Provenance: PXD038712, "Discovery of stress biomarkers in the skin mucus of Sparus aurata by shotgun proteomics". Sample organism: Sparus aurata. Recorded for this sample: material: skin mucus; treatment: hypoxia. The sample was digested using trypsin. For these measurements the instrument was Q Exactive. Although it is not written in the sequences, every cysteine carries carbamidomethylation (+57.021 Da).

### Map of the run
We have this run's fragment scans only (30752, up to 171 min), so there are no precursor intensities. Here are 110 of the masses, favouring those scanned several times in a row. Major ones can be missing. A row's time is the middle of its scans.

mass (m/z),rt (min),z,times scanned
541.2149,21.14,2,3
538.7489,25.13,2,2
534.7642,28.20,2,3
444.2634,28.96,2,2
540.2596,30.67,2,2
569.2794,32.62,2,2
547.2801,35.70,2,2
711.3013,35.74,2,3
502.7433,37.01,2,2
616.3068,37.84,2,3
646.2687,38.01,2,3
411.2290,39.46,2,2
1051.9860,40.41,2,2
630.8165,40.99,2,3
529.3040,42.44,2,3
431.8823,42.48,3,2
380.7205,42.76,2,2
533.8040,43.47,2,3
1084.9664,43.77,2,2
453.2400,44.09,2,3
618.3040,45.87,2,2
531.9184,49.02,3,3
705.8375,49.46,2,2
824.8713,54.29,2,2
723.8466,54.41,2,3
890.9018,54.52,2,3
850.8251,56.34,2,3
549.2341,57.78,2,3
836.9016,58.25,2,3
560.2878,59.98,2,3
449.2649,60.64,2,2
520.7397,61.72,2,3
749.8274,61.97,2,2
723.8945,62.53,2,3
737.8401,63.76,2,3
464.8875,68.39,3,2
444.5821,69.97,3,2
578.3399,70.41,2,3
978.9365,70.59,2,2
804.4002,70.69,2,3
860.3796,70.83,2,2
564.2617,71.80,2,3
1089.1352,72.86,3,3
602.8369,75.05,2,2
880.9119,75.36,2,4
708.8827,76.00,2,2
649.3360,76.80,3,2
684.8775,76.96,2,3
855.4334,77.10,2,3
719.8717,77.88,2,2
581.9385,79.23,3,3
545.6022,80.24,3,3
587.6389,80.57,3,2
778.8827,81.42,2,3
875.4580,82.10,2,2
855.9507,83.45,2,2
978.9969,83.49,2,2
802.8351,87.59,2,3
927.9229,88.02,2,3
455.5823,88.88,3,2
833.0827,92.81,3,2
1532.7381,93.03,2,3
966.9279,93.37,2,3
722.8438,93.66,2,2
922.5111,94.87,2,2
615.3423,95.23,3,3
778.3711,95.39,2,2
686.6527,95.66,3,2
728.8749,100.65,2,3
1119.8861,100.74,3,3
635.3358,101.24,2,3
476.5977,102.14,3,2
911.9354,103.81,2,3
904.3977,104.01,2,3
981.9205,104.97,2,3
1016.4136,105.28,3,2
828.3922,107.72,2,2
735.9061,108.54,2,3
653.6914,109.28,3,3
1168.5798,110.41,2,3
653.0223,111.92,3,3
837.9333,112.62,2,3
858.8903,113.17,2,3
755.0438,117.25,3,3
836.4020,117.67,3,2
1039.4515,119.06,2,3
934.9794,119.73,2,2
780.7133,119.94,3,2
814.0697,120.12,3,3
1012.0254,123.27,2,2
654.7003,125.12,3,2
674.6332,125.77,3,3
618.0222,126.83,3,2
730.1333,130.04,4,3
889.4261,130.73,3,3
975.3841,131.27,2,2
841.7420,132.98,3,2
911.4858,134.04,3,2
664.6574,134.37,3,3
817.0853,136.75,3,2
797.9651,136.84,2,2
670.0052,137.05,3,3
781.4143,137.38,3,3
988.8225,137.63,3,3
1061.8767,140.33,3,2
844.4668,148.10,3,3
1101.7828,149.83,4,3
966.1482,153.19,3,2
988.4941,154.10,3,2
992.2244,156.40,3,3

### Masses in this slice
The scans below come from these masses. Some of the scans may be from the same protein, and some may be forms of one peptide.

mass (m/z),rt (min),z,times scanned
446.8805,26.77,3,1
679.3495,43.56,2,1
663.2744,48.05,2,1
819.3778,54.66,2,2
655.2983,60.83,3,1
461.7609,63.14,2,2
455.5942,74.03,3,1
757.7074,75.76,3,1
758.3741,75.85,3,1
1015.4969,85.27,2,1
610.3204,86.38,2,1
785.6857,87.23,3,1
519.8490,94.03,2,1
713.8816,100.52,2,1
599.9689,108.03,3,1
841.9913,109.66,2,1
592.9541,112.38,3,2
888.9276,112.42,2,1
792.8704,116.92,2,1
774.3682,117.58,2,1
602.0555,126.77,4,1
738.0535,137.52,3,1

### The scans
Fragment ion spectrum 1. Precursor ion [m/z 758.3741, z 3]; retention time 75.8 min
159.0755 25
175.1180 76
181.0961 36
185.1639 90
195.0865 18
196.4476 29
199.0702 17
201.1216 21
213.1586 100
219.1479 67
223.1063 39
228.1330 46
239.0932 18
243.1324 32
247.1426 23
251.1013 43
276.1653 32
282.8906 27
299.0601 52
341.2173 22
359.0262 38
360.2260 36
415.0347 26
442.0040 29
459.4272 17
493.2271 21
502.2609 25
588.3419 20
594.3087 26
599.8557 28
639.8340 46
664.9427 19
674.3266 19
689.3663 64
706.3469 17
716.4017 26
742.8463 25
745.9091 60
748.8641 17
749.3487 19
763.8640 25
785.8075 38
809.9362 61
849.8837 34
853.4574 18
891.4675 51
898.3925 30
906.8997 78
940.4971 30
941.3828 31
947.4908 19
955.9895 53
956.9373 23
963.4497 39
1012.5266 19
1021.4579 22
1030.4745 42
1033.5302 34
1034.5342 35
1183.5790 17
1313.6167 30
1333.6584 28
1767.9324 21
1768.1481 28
Peak identities: 175.1180 [y1], 185.1639 [a2], 213.1586 [b2], 360.2260 [b3], 588.3419 [y5], 706.3469 [y12^2+], 716.4017 [y6], 763.8640 [y13^2+], 849.8837 [y15^2+], 853.4574 [y7], 898.3925 [y16-NH3^2+], 906.8997 [y16^2+], 940.4971 [y8], 1021.4579 [y18-NH3^2+], 1183.5790 [y10]
ID: LVFVNGDDVENESHQQVVSR picked at isotope +2
How sure: 95%
Other candidates: LVFVN(deam)GDDVENESHQQVVSR picked at isotope +1, 5%
The 1 Da shift has two readings: isotope or deamidation.
Protein: Na(+)/H(+) exchange regulatory cofactor NHE-RF1 (NHERF1, A0A671TY68)

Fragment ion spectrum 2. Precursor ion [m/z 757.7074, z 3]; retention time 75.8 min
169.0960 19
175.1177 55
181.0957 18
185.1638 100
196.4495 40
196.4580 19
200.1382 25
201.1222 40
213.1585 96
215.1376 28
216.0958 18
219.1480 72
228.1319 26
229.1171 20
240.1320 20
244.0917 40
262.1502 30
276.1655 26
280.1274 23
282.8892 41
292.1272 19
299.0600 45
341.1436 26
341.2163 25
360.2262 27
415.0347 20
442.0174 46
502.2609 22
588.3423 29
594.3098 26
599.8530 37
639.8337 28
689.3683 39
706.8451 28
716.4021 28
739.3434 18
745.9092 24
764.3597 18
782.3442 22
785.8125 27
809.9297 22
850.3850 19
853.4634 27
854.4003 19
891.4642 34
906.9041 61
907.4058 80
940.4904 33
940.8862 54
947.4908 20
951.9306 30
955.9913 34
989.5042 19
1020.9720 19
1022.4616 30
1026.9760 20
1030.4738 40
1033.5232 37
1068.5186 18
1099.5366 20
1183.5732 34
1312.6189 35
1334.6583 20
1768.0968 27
Peak identities: 175.1177 [y1], 185.1638 [a2], 213.1585 [b2], 262.1502 [y2], 360.2262 [b3], 588.3423 [y5], 716.4021 [y6], 853.4634 [y7], 906.9041 [y16^2+], 907.4058 [y16^2+ 13C], 940.4904 [y8], 1020.9720 [y18-H2O^2+], 1183.5732 [y10], 1312.6189 [y11]
ID: LVFVNGDDVENESHQQVVSR
How sure: 99%
Protein: Na(+)/H(+) exchange regulatory cofactor NHE-RF1 (NHERF1, A0A671TY68)

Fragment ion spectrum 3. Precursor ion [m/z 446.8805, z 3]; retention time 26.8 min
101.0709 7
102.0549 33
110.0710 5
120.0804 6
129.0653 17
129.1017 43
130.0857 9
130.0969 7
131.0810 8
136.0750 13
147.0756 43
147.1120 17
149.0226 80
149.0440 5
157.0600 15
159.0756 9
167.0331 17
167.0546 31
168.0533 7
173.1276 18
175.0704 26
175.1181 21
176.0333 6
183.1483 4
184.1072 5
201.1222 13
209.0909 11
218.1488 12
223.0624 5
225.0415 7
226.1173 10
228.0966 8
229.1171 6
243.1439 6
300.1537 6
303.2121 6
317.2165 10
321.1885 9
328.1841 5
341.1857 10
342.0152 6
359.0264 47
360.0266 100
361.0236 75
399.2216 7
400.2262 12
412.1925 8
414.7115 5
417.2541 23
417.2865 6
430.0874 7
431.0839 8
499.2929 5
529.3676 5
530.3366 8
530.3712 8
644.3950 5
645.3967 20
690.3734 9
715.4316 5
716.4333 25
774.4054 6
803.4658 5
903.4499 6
Peak identities: no ion series assigned
ID: not identified

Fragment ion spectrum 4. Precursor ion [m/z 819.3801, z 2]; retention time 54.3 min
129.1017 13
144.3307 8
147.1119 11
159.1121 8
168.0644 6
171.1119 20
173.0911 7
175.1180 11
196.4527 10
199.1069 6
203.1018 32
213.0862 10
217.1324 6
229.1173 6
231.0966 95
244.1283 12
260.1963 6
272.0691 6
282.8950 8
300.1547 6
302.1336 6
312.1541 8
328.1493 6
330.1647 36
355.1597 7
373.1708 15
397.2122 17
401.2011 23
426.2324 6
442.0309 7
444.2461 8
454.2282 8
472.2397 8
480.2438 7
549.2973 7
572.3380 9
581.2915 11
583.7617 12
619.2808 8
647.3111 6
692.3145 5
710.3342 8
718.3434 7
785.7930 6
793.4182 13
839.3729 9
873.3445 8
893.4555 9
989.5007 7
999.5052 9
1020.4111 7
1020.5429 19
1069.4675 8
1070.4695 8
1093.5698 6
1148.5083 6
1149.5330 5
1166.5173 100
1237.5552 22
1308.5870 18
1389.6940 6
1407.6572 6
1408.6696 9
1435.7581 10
Peak identities: 129.1017 [y1-H2O], 147.1119 [y1], 171.1119 [internal VA], 199.1069 [internal PT], 203.1018 [a2], 213.0862 [b2-H2O], 229.1173 [internal EV], 231.0966 [b2], 300.1547 [internal EVA], 312.1541 [b3-H2O], 328.1493 [internal PTE], 330.1647 [b3], 401.2011 [b4], 444.2461 [a5], 454.2282 [b5-H2O], 472.2397 [b5], 480.2438 [y4], 581.2915 [y5], 583.7617 [y10^2+], 619.2808 [y11^2+], 710.3342 [y6], 839.3729 [y7], 1069.4675 [y9], 1070.4695 [y9 13C], 1148.5083 [y10-H2O], 1166.5173 [y10], 1237.5552 [y11], 1308.5870 [y12], 1407.6572 [y13], 1408.6696 [y13 13C]
ID: TEVAAPTEEETGEFK
How sure: 99%
Protein: Molecule interacting with CasL protein 1 (MICAL1, A0A671UJ42)

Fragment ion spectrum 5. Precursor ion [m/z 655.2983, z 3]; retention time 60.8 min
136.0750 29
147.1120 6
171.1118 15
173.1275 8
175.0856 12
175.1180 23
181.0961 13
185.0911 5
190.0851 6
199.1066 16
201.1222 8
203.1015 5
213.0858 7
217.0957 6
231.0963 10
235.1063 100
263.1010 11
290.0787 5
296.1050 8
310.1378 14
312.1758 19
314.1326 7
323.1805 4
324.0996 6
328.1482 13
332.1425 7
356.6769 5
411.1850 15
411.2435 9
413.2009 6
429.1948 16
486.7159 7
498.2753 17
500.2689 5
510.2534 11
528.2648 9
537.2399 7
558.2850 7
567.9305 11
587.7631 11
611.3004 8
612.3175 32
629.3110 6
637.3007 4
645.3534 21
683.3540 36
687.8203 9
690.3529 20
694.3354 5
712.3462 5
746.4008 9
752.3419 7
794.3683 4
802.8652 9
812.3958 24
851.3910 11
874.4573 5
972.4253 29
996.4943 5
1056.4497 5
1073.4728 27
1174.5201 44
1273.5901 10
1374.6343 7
Peak identities: no ion series assigned
ID: unassigned

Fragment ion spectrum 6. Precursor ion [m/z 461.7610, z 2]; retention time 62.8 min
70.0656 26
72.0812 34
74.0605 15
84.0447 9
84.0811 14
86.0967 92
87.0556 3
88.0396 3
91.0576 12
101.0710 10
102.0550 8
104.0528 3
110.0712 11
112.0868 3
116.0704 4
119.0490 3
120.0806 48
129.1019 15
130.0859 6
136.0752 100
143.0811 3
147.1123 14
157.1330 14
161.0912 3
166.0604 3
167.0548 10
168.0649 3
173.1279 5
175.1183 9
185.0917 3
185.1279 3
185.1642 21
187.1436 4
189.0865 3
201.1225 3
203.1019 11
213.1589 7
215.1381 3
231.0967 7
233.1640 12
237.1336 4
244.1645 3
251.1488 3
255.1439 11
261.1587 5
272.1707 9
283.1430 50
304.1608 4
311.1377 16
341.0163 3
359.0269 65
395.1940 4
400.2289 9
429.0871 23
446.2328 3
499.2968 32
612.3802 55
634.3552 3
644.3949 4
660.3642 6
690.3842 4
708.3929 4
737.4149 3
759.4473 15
Peak identities: 70.0656 [P immonium], 72.0812 [V immonium], 84.0447 [Q-NH3 immonium], 86.0967 [L/I immonium], 101.0710 [Q immonium], 112.0868 [R-NH3 immonium], 120.0806 [F immonium], 136.0752 [Y immonium], 175.1183 [y1], 185.1642 [internal IV-CO], 213.1589 [internal IV], 233.1640 [internal FI-CO], 255.1439 [y2-NH3], 261.1587 [internal FI], 272.1707 [y2], 283.1430 [a2], 311.1377 [b2], 400.2289 [y3], 499.2968 [y4], 612.3802 [y5], 759.4473 [y6]
ID: YFIVQPR
How sure: 98%
Protein: Galactose-specific lectin nattectin-like (LOC115584950, A0A671U4T8)

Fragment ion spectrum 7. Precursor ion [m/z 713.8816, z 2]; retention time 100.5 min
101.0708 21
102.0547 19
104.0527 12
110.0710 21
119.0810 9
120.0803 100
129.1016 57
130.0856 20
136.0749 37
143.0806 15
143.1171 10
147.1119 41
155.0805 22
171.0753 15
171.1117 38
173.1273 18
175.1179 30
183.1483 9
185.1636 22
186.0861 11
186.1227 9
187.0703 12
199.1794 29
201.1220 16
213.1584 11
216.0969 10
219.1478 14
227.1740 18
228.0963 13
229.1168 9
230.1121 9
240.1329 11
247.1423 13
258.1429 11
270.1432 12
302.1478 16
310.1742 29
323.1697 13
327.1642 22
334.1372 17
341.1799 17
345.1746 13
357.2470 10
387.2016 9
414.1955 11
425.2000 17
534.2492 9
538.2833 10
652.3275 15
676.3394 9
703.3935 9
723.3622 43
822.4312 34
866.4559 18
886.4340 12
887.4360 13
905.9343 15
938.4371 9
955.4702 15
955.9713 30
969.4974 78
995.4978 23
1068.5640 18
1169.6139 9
Peak identities: 120.0803 [F immonium], 129.1016 [y1-H2O], 130.0856 [y1-NH3], 136.0749 [Y immonium], 143.1171 [a2], 147.1119 [y1], 171.1117 [b2], 173.1273 [internal TV-CO], 186.0861 [internal AN], 201.1220 [internal TV], 219.1478 [internal VF-CO], 229.1168 [internal LD], 240.1329 [b3-H2O], 247.1423 [internal VF], 258.1429 [b3], 310.1742 [y2], 341.1799 [b4-H2O], 345.1746 [internal GSTV], 414.1955 [internal ANLD], 425.2000 [y3], 538.2833 [y4], 652.3275 [y5], 723.3622 [y6], 822.4312 [y7], 969.4974 [y8], 1068.5640 [y9], 1169.6139 [y10]
ID: IGSTVFVANLDYK
How sure: 99%
Protein: Heterogeneous nuclear ribonucleoprotein M (HNRNPM, A0A671YYM3)

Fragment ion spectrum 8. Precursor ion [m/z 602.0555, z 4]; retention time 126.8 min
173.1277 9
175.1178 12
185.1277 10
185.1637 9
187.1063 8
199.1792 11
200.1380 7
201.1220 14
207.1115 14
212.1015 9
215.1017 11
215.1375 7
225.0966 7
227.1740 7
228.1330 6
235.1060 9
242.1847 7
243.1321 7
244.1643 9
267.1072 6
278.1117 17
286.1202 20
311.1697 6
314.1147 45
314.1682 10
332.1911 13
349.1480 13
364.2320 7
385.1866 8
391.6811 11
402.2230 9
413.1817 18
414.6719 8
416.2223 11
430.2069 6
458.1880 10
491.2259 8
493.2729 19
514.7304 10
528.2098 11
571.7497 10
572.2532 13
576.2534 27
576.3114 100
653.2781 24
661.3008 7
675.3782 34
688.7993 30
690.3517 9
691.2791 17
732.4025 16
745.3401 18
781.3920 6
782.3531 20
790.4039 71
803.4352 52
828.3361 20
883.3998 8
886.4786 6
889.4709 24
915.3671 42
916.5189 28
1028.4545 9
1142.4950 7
Peak identities: 175.1178 [y1], 199.1792 [a2], 227.1740 [b2], 311.1697 [internal PAAA], 349.1480 [internal AYN], 364.2320 [b3], 402.2230 [b8^2+], 414.6719 [y7^2+], 416.2223 [y4], 458.1880 [y8^2+], 493.2729 [b4], 514.7304 [y9^2+], 571.7497 [y10^2+], 572.2532 [y10^2+ 13C], 576.2534 [y5], 653.2781 [y11^2+], 688.7993 [y12^2+], 691.2791 [y6], 732.4025 [b7], 745.3401 [y13^2+], 803.4352 [b8], 828.3361 [y7], 915.3671 [y8], 916.5189 [b9], 1028.4545 [y9], 1142.4950 [y10]
ID: LIHEPAAALLAYNISHDCPSGR
How sure: 99%
Protein: Heat shock protein 14 (HSPA14, A0A671WJS2)
Likely interfering peptide: ALSDHHVYLEGTLLKPNMVTPGHSCPK (5+, m/z 601.11): 185.1277 [b2], 244.1643 [y2], 491.2259 [y4], 661.3008 [b6], 782.3531 [y7], 883.3998 [y8]

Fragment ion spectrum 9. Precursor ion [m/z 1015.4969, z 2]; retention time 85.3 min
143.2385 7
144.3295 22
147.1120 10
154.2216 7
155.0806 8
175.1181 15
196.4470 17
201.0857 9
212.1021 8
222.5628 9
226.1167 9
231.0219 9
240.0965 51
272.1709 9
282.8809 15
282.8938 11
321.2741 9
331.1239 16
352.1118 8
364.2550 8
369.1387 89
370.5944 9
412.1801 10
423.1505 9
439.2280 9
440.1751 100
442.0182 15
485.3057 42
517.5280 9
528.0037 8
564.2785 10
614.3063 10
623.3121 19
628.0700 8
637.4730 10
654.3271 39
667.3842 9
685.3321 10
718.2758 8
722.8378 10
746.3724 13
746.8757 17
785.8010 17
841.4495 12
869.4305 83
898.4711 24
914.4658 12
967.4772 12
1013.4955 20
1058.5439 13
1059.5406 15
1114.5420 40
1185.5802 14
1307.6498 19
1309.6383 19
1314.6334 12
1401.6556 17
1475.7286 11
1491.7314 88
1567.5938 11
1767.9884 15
Peak identities: 147.1120 [y1], 155.0806 [internal GP], 201.0857 [internal EA], 212.1021 [a2], 240.0965 [b2], 352.1118 [b3-NH3], 369.1387 [b3], 412.1801 [a4], 423.1505 [b4-NH3], 439.2280 [internal PNNL], 440.1751 [b4], 614.3063 [y6], 623.3121 [internal PSPNNL], 654.3271 [y13^2+], 746.3724 [y15^2+], 746.8757 [y15^2+ 13C], 869.4305 [y9], 1307.6498 [y13], 1491.7314 [y15]
ID: (pyro)-QQEAVPSPNNLPASTGPPDK
How sure: 90%
Protein: Serine/threonine-protein phosphatase (LOC115592682, A0A671XG56)

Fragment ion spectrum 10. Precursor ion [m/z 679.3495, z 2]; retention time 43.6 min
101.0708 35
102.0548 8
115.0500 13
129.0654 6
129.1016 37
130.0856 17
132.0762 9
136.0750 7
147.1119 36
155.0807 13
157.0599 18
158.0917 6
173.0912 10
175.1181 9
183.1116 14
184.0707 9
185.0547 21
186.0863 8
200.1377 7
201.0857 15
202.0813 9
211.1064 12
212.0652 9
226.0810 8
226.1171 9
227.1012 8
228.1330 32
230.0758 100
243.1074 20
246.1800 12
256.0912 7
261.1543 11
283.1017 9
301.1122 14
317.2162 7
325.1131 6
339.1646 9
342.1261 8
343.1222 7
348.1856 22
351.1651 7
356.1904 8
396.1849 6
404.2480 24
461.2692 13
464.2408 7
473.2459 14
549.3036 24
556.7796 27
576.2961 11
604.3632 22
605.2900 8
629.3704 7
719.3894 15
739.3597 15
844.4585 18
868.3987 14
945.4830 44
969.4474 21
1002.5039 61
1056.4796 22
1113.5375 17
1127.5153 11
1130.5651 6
Peak identities: 101.0708 [Q immonium], 102.0548 [E immonium], 129.1016 [y1-H2O], 130.0856 [y1-NH3], 147.1119 [y1], 200.1377 [a2], 211.1064 [b2-NH3], 228.1330 [b2], 246.1800 [y2], 317.2162 [y3], 339.1646 [b3-NH3], 342.1261 [internal PED], 356.1904 [b3], 396.1849 [b4-NH3], 404.2480 [y4], 464.2408 [y9-H2O^2+], 473.2459 [y9^2+], 556.7796 [y11-H2O^2+], 604.3632 [y6], 719.3894 [y7], 945.4830 [y9], 1002.5039 [y10], 1113.5375 [y11-NH3], 1130.5651 [y11]
ID: LNQGPEDSISAVK
How sure: 99%
Protein: Mitotic checkpoint protein BUB3 (BUB3, A0A671Y7E4)

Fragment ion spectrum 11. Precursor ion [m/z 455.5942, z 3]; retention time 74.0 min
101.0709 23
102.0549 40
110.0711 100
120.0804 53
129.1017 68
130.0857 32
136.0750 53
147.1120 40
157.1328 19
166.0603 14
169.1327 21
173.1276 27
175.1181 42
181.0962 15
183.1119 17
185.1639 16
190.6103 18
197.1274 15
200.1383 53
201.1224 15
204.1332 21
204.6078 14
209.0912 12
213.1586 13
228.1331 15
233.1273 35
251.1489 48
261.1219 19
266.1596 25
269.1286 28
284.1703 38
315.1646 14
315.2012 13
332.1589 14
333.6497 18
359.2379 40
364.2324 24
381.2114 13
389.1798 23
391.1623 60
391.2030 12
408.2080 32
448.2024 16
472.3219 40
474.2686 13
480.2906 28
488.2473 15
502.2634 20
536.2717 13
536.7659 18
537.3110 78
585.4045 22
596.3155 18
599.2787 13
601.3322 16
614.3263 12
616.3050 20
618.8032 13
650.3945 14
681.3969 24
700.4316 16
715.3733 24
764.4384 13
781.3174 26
Peak identities: 110.0711 [H immonium], 129.1017 [y1-H2O], 130.0857 [y1-NH3], 136.0750 [Y immonium], 147.1120 [y1], 169.1327 [a2], 197.1274 [b2], 266.1596 [y2-H2O], 284.1703 [y2], 332.1589 [internal PYA], 389.1798 [internal PYAG], 480.2906 [y4], 488.2473 [b5], 502.2634 [internal PYAGI], 537.3110 [y5], 601.3322 [b6], 616.3050 [internal PYAGIN], 650.3945 [y6], 715.3733 [b7], 764.4384 [y7]
ID: VPYAGINIGPVHK
How sure: 99%
Protein: Eukaryotic translation initiation factor 5B (eif5b, A0A671UB71)

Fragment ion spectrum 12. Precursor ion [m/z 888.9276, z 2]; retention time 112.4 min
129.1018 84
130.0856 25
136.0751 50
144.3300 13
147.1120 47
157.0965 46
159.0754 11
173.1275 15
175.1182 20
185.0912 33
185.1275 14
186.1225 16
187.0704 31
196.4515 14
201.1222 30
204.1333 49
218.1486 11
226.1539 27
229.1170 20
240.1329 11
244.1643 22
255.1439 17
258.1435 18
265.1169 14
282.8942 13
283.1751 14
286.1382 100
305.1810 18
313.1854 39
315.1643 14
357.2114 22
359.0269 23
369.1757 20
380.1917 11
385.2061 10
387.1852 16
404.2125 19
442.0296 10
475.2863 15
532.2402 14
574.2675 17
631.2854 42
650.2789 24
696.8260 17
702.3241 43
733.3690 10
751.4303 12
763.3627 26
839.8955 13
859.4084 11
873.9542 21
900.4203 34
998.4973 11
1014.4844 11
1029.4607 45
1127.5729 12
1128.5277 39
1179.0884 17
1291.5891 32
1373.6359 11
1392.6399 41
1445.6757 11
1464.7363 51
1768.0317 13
Peak identities: 129.1018 [a2], 130.0856 [y1-NH3], 136.0751 [Y immonium], 147.1120 [y1], 157.0965 [b2], 159.0754 [internal GE-CO], 173.1275 [internal VT-CO], 186.1225 [y2-H2O], 187.0704 [internal GE], 201.1222 [internal VT], 204.1333 [y2], 229.1170 [internal EV], 258.1435 [a3], 265.1169 [internal TY], 286.1382 [b3], 315.1643 [y3-H2O], 357.2114 [a4], 380.1917 [internal EHL], 385.2061 [b4], 387.1852 [y4-NH3], 404.2125 [y4], 650.2789 [y6], 696.8260 [y12^2+], 763.3627 [y7], 859.4084 [b8-H2O], 900.4203 [y8], 1014.4844 [b9], 1029.4607 [y9], 1127.5729 [b10], 1128.5277 [y10], 1291.5891 [y11], 1373.6359 [b12], 1392.6399 [y12]
ID: VGEVTYVEHLMDAEGK
How sure: 99%
Protein: Heterogeneous nuclear ribonucleoprotein M (HNRNPM, A0A671YYM3)

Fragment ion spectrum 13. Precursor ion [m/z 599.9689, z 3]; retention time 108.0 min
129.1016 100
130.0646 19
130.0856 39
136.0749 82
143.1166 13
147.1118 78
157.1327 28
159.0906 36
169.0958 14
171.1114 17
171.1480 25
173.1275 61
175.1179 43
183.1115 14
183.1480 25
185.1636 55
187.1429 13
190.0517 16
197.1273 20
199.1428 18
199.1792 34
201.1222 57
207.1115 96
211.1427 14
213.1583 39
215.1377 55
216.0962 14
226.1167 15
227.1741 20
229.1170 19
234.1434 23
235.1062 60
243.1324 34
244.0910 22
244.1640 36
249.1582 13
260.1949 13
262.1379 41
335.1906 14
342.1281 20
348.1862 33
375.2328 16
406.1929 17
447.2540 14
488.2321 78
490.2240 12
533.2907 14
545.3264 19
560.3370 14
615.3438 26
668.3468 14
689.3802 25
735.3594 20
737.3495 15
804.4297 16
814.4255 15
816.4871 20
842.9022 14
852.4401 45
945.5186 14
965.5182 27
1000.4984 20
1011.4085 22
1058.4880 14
Peak identities: 129.1016 [y1-H2O], 130.0856 [y1-NH3], 147.1118 [y1], 159.0906 [W immonium], 173.1275 [a2], 183.1115 [b2-H2O], 201.1222 [b2], 262.1379 [y2], 342.1281 [internal PED], 488.2321 [y4], 735.3594 [y12^2+], 814.4255 [y7], 842.9022 [y14^2+], 1000.4984 [y8]
ID: LSQAFNHWLNVPEDK
How sure: 99%
Protein: Geranylgeranyl pyrophosphate synthase (GGPS1, A0A671VKC2)
Likely interfering peptide: SFLYEIVSNK (2+, m/z 600.32): 235.1062 [b2], 348.1862 [y3], 447.2540 [y4], 560.3370 [y5], 689.3802 [y6], 852.4401 [b7], 965.5182 [y8]

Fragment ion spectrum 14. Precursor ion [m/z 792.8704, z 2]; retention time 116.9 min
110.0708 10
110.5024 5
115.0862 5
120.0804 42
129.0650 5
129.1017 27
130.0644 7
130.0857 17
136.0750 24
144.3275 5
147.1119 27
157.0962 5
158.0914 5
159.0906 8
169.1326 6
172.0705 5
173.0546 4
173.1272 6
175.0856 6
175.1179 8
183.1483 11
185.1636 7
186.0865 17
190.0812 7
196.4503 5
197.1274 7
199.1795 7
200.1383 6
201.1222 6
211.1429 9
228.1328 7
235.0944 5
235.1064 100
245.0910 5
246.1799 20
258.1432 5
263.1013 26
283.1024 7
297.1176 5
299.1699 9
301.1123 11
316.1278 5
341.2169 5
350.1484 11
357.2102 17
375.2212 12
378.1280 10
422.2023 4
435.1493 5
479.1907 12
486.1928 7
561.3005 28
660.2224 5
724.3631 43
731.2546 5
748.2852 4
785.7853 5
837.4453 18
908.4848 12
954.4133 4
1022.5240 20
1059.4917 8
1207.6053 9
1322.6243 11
Peak identities: 120.0804 [F immonium], 129.1017 [y1-H2O], 130.0857 [y1-NH3], 136.0750 [Y immonium], 147.1119 [y1], 158.0914 [internal GQ-CO], 159.0906 [W immonium], 173.0546 [internal DG], 186.0865 [internal GQ], 235.1064 [a2], 245.0910 [b2-H2O], 246.1799 [y2], 263.1013 [b2], 299.1699 [internal NAI], 301.1123 [internal DGQ], 316.1278 [internal WE], 350.1484 [internal YW], 357.2102 [y3-H2O], 375.2212 [y3], 378.1280 [b3], 435.1493 [b4], 479.1907 [internal YWE], 561.3005 [y4], 660.2224 [b6-NH3], 724.3631 [y5], 731.2546 [b7-NH3], 748.2852 [b7], 837.4453 [y6], 908.4848 [y7], 1022.5240 [y8], 1207.6053 [y10], 1322.6243 [y11]
ID: DFDGQNAIYWEVK
How sure: 99%
Protein: Phosphatidylcholine transfer protein (PCTP, A0A671X597)

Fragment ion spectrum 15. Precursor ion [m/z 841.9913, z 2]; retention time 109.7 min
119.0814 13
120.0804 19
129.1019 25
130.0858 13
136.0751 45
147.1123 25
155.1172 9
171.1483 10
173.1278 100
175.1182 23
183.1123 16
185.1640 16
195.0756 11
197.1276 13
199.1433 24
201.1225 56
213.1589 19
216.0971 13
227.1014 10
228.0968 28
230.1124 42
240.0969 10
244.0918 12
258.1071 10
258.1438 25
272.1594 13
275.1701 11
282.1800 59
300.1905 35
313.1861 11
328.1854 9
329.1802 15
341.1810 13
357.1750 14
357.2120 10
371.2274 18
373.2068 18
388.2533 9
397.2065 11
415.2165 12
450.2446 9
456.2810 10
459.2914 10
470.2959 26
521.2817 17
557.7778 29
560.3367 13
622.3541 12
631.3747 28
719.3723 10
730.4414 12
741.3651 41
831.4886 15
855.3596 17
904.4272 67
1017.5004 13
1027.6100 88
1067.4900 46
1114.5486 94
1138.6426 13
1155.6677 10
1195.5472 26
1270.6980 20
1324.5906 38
Peak identities: 129.1019 [y1-H2O], 130.0858 [y1-NH3], 147.1123 [y1], 173.1278 [a2], 183.1123 [b2-H2O], 201.1225 [b2], 258.1438 [y2-NH3], 272.1594 [internal TVA], 275.1701 [y2], 282.1800 [b3-H2O], 300.1905 [b3], 313.1861 [internal AIQ], 328.1854 [internal VLD], 357.1750 [internal LDQ], 357.2120 [internal ATAI], 371.2274 [y3-NH3], 373.2068 [internal TVAT], 388.2533 [y3], 415.2165 [internal SVLD], 459.2914 [y4], 560.3367 [y5], 631.3747 [y6], 730.4414 [y7], 831.4886 [y8], 1027.6100 [y10], 1138.6426 [y11-NH3], 1155.6677 [y11], 1270.6980 [y12]
ID: LSVLDQPVTVATAIQK
How sure: 99%
Protein: NIF3-like protein 1 (nif3l1, A0A671YGQ0)

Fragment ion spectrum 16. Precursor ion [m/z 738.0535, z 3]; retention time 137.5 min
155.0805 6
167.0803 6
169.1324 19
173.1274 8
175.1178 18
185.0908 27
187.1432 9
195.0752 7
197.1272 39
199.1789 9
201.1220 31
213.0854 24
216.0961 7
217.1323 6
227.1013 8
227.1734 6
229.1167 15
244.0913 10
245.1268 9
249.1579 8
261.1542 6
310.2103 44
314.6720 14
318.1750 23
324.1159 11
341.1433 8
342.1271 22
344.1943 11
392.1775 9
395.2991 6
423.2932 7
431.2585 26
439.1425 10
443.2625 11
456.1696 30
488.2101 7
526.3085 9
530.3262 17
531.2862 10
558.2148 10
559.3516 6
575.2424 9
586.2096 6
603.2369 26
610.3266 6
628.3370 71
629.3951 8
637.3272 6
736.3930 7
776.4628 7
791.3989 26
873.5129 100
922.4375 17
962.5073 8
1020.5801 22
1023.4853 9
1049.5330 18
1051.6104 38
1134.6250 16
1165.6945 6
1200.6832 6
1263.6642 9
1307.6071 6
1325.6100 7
Peak identities: 175.1178 [y1], 559.3516 [y5], 637.3272 [b6], 736.3930 [b7], 962.5073 [y9], 1049.5330 [y10]
ID: EHVSALVENAISGQSMGTLIR
How sure: 90%
Protein: Complement C3-like (LOC115576905, A0A671YCL8)
Likely interfering peptide: DLYANTVLSGGTTMYPGIADR (3+, m/z 739.03): 229.1167 [b2], 392.1775 [b3], 531.2862 [y5], 628.3370 [y6], 791.3989 [y7], 922.4375 [y8], 1023.4853 [y9], 1325.6100 [y13]

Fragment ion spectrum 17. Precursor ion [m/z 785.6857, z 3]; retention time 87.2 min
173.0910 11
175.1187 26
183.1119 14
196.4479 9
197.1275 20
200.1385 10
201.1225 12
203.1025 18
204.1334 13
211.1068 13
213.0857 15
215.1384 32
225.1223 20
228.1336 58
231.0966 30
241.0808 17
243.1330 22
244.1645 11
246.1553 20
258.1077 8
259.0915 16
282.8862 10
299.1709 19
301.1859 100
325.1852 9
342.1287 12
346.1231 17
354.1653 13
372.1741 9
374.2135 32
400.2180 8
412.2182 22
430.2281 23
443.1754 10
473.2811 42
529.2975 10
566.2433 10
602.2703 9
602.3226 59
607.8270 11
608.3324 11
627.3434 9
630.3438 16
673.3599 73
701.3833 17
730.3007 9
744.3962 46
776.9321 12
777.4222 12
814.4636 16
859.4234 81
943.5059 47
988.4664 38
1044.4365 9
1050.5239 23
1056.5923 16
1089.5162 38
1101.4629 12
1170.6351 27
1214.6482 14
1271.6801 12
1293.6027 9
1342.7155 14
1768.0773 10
Peak identities: 175.1187 [y1], 200.1385 [internal VQ-CO], 203.1025 [internal ET-CO], 213.0857 [internal ET-H2O], 215.1384 [a2], 225.1223 [b2-H2O], 228.1336 [internal VQ], 231.0966 [internal ET], 241.0808 [internal EE-H2O], 243.1330 [b2], 246.1553 [y2], 258.1077 [internal DAA], 259.0915 [internal EE], 299.1709 [internal VQA], 346.1231 [internal TED], 354.1653 [b3-H2O], 372.1741 [b3], 374.2135 [y3], 473.2811 [y4], 602.2703 [b5], 602.3226 [y5], 673.3599 [y6], 744.3962 [y7], 859.4234 [y8], 988.4664 [y9], 1044.4365 [b9-H2O], 1089.5162 [y10], 1101.4629 [b10-H2O], 1293.6027 [y12]
ID: ELEETETETGFTEDAAEVQAR
How sure: 99%
Protein: Cell division cycle 5-like protein (CDC5L, A0A671VPG4)

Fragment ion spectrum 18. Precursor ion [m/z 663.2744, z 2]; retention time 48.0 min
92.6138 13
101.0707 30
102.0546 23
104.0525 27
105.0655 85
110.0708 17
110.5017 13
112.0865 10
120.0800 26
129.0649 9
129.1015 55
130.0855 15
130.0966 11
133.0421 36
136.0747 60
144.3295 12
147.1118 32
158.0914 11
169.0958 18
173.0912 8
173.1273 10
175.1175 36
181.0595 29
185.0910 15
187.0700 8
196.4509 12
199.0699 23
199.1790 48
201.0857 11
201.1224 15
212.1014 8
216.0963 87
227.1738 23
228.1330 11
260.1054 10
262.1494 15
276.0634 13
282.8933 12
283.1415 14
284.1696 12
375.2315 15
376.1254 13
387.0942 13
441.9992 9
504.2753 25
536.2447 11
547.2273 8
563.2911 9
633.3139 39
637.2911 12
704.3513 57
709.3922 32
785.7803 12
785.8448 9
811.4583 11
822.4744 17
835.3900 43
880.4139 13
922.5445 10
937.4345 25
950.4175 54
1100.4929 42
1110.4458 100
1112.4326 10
Peak identities: 101.0707 [Q immonium], 102.0546 [E immonium], 104.0525 [M immonium], 112.0865 [R-NH3 immonium], 133.0421 [C(cam) immonium], 158.0914 [y1-NH3], 175.1175 [y1], 199.0699 [b2-NH3], 216.0963 [b2], 262.1494 [y2], 375.2315 [y3], 376.1254 [b3], 504.2753 [y4], 633.3139 [y5], 704.3513 [y6], 835.3900 [y7], 950.4175 [y8], 1110.4458 [y9]
ID: SQCDMAEELSR
How sure: 99%
Protein: Taxilin alpha (TXLNA, A0A671TEY3)

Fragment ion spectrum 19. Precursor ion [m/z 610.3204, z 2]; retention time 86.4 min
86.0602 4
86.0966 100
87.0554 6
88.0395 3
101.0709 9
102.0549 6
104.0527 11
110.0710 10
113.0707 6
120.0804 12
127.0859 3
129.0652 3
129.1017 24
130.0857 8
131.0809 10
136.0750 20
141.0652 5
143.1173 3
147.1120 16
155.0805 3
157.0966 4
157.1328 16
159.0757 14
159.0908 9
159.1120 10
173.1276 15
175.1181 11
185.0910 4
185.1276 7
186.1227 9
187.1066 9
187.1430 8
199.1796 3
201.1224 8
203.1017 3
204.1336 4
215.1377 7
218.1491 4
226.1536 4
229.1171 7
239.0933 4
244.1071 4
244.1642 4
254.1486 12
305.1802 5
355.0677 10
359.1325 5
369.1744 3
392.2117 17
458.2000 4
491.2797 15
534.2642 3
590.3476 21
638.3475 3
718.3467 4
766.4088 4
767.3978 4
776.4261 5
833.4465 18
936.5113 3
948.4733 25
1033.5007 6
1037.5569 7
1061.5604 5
Peak identities: 86.0966 [L/I immonium], 88.0395 [D immonium], 129.1017 [y1-H2O], 130.0857 [y1-NH3], 131.0809 [a2], 141.0652 [b2-H2O], 147.1120 [y1], 159.0757 [b2], 159.0908 [W immonium], 159.1120 [internal VS-CO], 187.1066 [internal VS], 187.1430 [internal TL-CO], 201.1224 [y2-NH3], 215.1377 [internal TL], 218.1491 [y2], 229.1171 [internal LD], 244.1071 [internal GW], 244.1642 [a3], 254.1486 [b3-H2O], 305.1802 [y3], 359.1325 [internal DGW], 369.1744 [b4-H2O], 392.2117 [y4], 458.2000 [internal DGWV], 491.2797 [y5], 590.3476 [y6], 776.4261 [y7], 833.4465 [y8], 948.4733 [y9], 1061.5604 [y10]
ID: GTLDGWVVSSAK
How sure: 99%
Protein: Calnexin (CANX, A0A671UDM8)

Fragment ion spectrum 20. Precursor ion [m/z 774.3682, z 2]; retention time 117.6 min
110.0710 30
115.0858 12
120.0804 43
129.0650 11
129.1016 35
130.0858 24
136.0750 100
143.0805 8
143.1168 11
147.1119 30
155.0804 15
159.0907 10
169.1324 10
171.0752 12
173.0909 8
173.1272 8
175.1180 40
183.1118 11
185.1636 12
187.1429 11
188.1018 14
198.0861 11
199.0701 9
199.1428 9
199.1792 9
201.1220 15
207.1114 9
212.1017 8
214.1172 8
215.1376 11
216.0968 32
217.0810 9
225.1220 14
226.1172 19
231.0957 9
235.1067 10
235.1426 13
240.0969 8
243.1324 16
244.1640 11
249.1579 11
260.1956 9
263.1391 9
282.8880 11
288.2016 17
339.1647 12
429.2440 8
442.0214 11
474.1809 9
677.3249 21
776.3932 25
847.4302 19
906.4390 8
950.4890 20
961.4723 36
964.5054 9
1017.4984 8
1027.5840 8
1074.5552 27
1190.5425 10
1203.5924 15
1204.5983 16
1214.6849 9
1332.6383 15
Peak identities: 175.1180 [y1], 188.1018 [a2], 198.0861 [b2-H2O], 199.0701 [b2-NH3], 216.0968 [b2], 288.2016 [y2], 474.1809 [b4], 677.3249 [y5], 776.3932 [y6], 847.4302 [y7], 961.4723 [y8], 1074.5552 [y9], 1203.5924 [y10], 1204.5983 [y10 13C], 1332.6383 [y11]
ID: NTEELNAVMEELR
How sure: 90%
Protein: NIF3-like protein 1 (nif3l1, A0A671YGQ0)

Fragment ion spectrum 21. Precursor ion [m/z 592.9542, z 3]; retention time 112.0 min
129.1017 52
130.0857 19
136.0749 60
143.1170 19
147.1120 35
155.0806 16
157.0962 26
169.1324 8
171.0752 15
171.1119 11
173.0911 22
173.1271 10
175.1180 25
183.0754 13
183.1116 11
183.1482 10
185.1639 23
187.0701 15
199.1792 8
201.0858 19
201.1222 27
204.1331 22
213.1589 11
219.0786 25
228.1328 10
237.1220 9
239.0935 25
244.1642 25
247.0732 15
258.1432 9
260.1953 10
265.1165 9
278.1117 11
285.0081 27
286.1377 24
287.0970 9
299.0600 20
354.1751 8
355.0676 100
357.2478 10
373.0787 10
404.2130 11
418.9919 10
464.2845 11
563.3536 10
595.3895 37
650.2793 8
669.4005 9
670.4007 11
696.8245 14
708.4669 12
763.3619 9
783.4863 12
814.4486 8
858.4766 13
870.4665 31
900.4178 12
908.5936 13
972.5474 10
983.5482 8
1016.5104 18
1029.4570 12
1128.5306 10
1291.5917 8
Same neutral mass as scan 12, in a different charge state and at about the same time. The peaks in common include that scan's y4, y6, y7, y8, y9, y10, y11 and y12^2+.
Peak identities: 129.1017 [a2], 130.0857 [y1-NH3], 136.0749 [Y immonium], 147.1120 [y1], 157.0962 [b2], 204.1331 [y2], 258.1432 [a3], 286.1377 [b3], 404.2130 [y4], 650.2793 [y6], 696.8245 [y12^2+], 763.3619 [y7], 900.4178 [y8], 1029.4570 [y9], 1128.5306 [y10], 1291.5917 [y11]
ID: VGEVTYVEHLMDAEGK
How sure: 99%
Protein: Heterogeneous nuclear ribonucleoprotein M (HNRNPM, A0A671YYM3)

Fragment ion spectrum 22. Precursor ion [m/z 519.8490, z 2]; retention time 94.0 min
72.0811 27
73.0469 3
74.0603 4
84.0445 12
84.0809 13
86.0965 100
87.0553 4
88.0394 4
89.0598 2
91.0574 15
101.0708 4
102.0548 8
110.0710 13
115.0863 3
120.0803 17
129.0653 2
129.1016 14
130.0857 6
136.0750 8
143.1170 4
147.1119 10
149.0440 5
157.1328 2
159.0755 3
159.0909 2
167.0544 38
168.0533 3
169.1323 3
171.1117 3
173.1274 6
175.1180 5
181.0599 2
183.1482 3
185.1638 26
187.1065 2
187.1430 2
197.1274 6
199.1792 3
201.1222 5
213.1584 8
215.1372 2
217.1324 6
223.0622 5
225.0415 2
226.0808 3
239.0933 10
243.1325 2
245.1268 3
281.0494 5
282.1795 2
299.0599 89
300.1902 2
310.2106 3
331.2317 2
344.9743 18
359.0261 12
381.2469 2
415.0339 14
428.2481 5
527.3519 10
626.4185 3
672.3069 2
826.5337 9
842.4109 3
Peak identities: 72.0811 [V immonium], 84.0809 [K-NH3 immonium], 86.0965 [L/I immonium], 129.1016 [y1-H2O], 130.0857 [y1-NH3], 147.1119 [y1], 185.1638 [a2], 201.1222 [y2-NH3], 213.1584 [b2], 282.1795 [b3-H2O], 300.1902 [b3], 310.2106 [internal IVP], 331.2317 [y3], 381.2469 [internal PVIA], 527.3519 [y5], 626.4185 [y6], 826.5337 [y8]
ID: IVSIVPVIAK
How sure: 99%
Protein: Septin 12 (septin12, A0A671VJB6)

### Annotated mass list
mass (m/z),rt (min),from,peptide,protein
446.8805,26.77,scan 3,unassigned,-
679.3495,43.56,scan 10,LNQGPEDSISAVK,BUB3
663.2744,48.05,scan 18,SQCDMAEELSR,TXLNA
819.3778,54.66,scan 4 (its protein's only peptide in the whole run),TEVAAPTEEETGEFK,MICAL1 (rests on one peptide)
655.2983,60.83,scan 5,unassigned,-
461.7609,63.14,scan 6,YFIVQPR,Galactose-specific lectin nattectin-like (A0A671U4T8)
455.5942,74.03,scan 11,VPYAGINIGPVHK,eif5b
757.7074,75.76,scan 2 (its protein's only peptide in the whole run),LVFVNGDDVENESHQQVVSR,NHERF1 (rests on one peptide)
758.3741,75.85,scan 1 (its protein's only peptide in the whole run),LVFVNGDDVENESHQQVVSR picked at isotope +2,NHERF1 (rests on one peptide)
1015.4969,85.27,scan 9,(pyro)-QQEAVPSPNNLPASTGPPDK,Serine/threonine-protein phosphatase (A0A671XG56)
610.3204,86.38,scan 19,GTLDGWVVSSAK,CANX
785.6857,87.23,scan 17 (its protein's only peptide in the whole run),ELEETETETGFTEDAAEVQAR,CDC5L (rests on one peptide)
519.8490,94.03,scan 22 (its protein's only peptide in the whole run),IVSIVPVIAK,septin12 (rests on one peptide)
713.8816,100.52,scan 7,IGSTVFVANLDYK,HNRNPM
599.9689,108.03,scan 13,LSQAFNHWLNVPEDK,GGPS1
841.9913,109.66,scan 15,LSVLDQPVTVATAIQK,nif3l1
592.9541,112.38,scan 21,VGEVTYVEHLMDAEGK,HNRNPM
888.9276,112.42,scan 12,VGEVTYVEHLMDAEGK,HNRNPM
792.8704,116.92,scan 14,DFDGQNAIYWEVK,PCTP
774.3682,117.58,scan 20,NTEELNAVMEELR,nif3l1
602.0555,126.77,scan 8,LIHEPAAALLAYNISHDCPSGR,HSPA14
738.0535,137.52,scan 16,EHVSALVENAISGQSMGTLIR,Complement C3-like (A0A671YCL8)

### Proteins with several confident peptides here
- Scans 7, 12 and 21: 2 peptides of Heterogeneous nuclear ribonucleoprotein M (HNRNPM, A0A671YYM3). These scans cover residues 95-110 and 220-232 of its 702 residues.
- Scans 15 and 20: 2 peptides of NIF3-like protein 1 (nif3l1, A0A671YGQ0). These scans cover residues 223-235 and 301-316 of its 425 residues.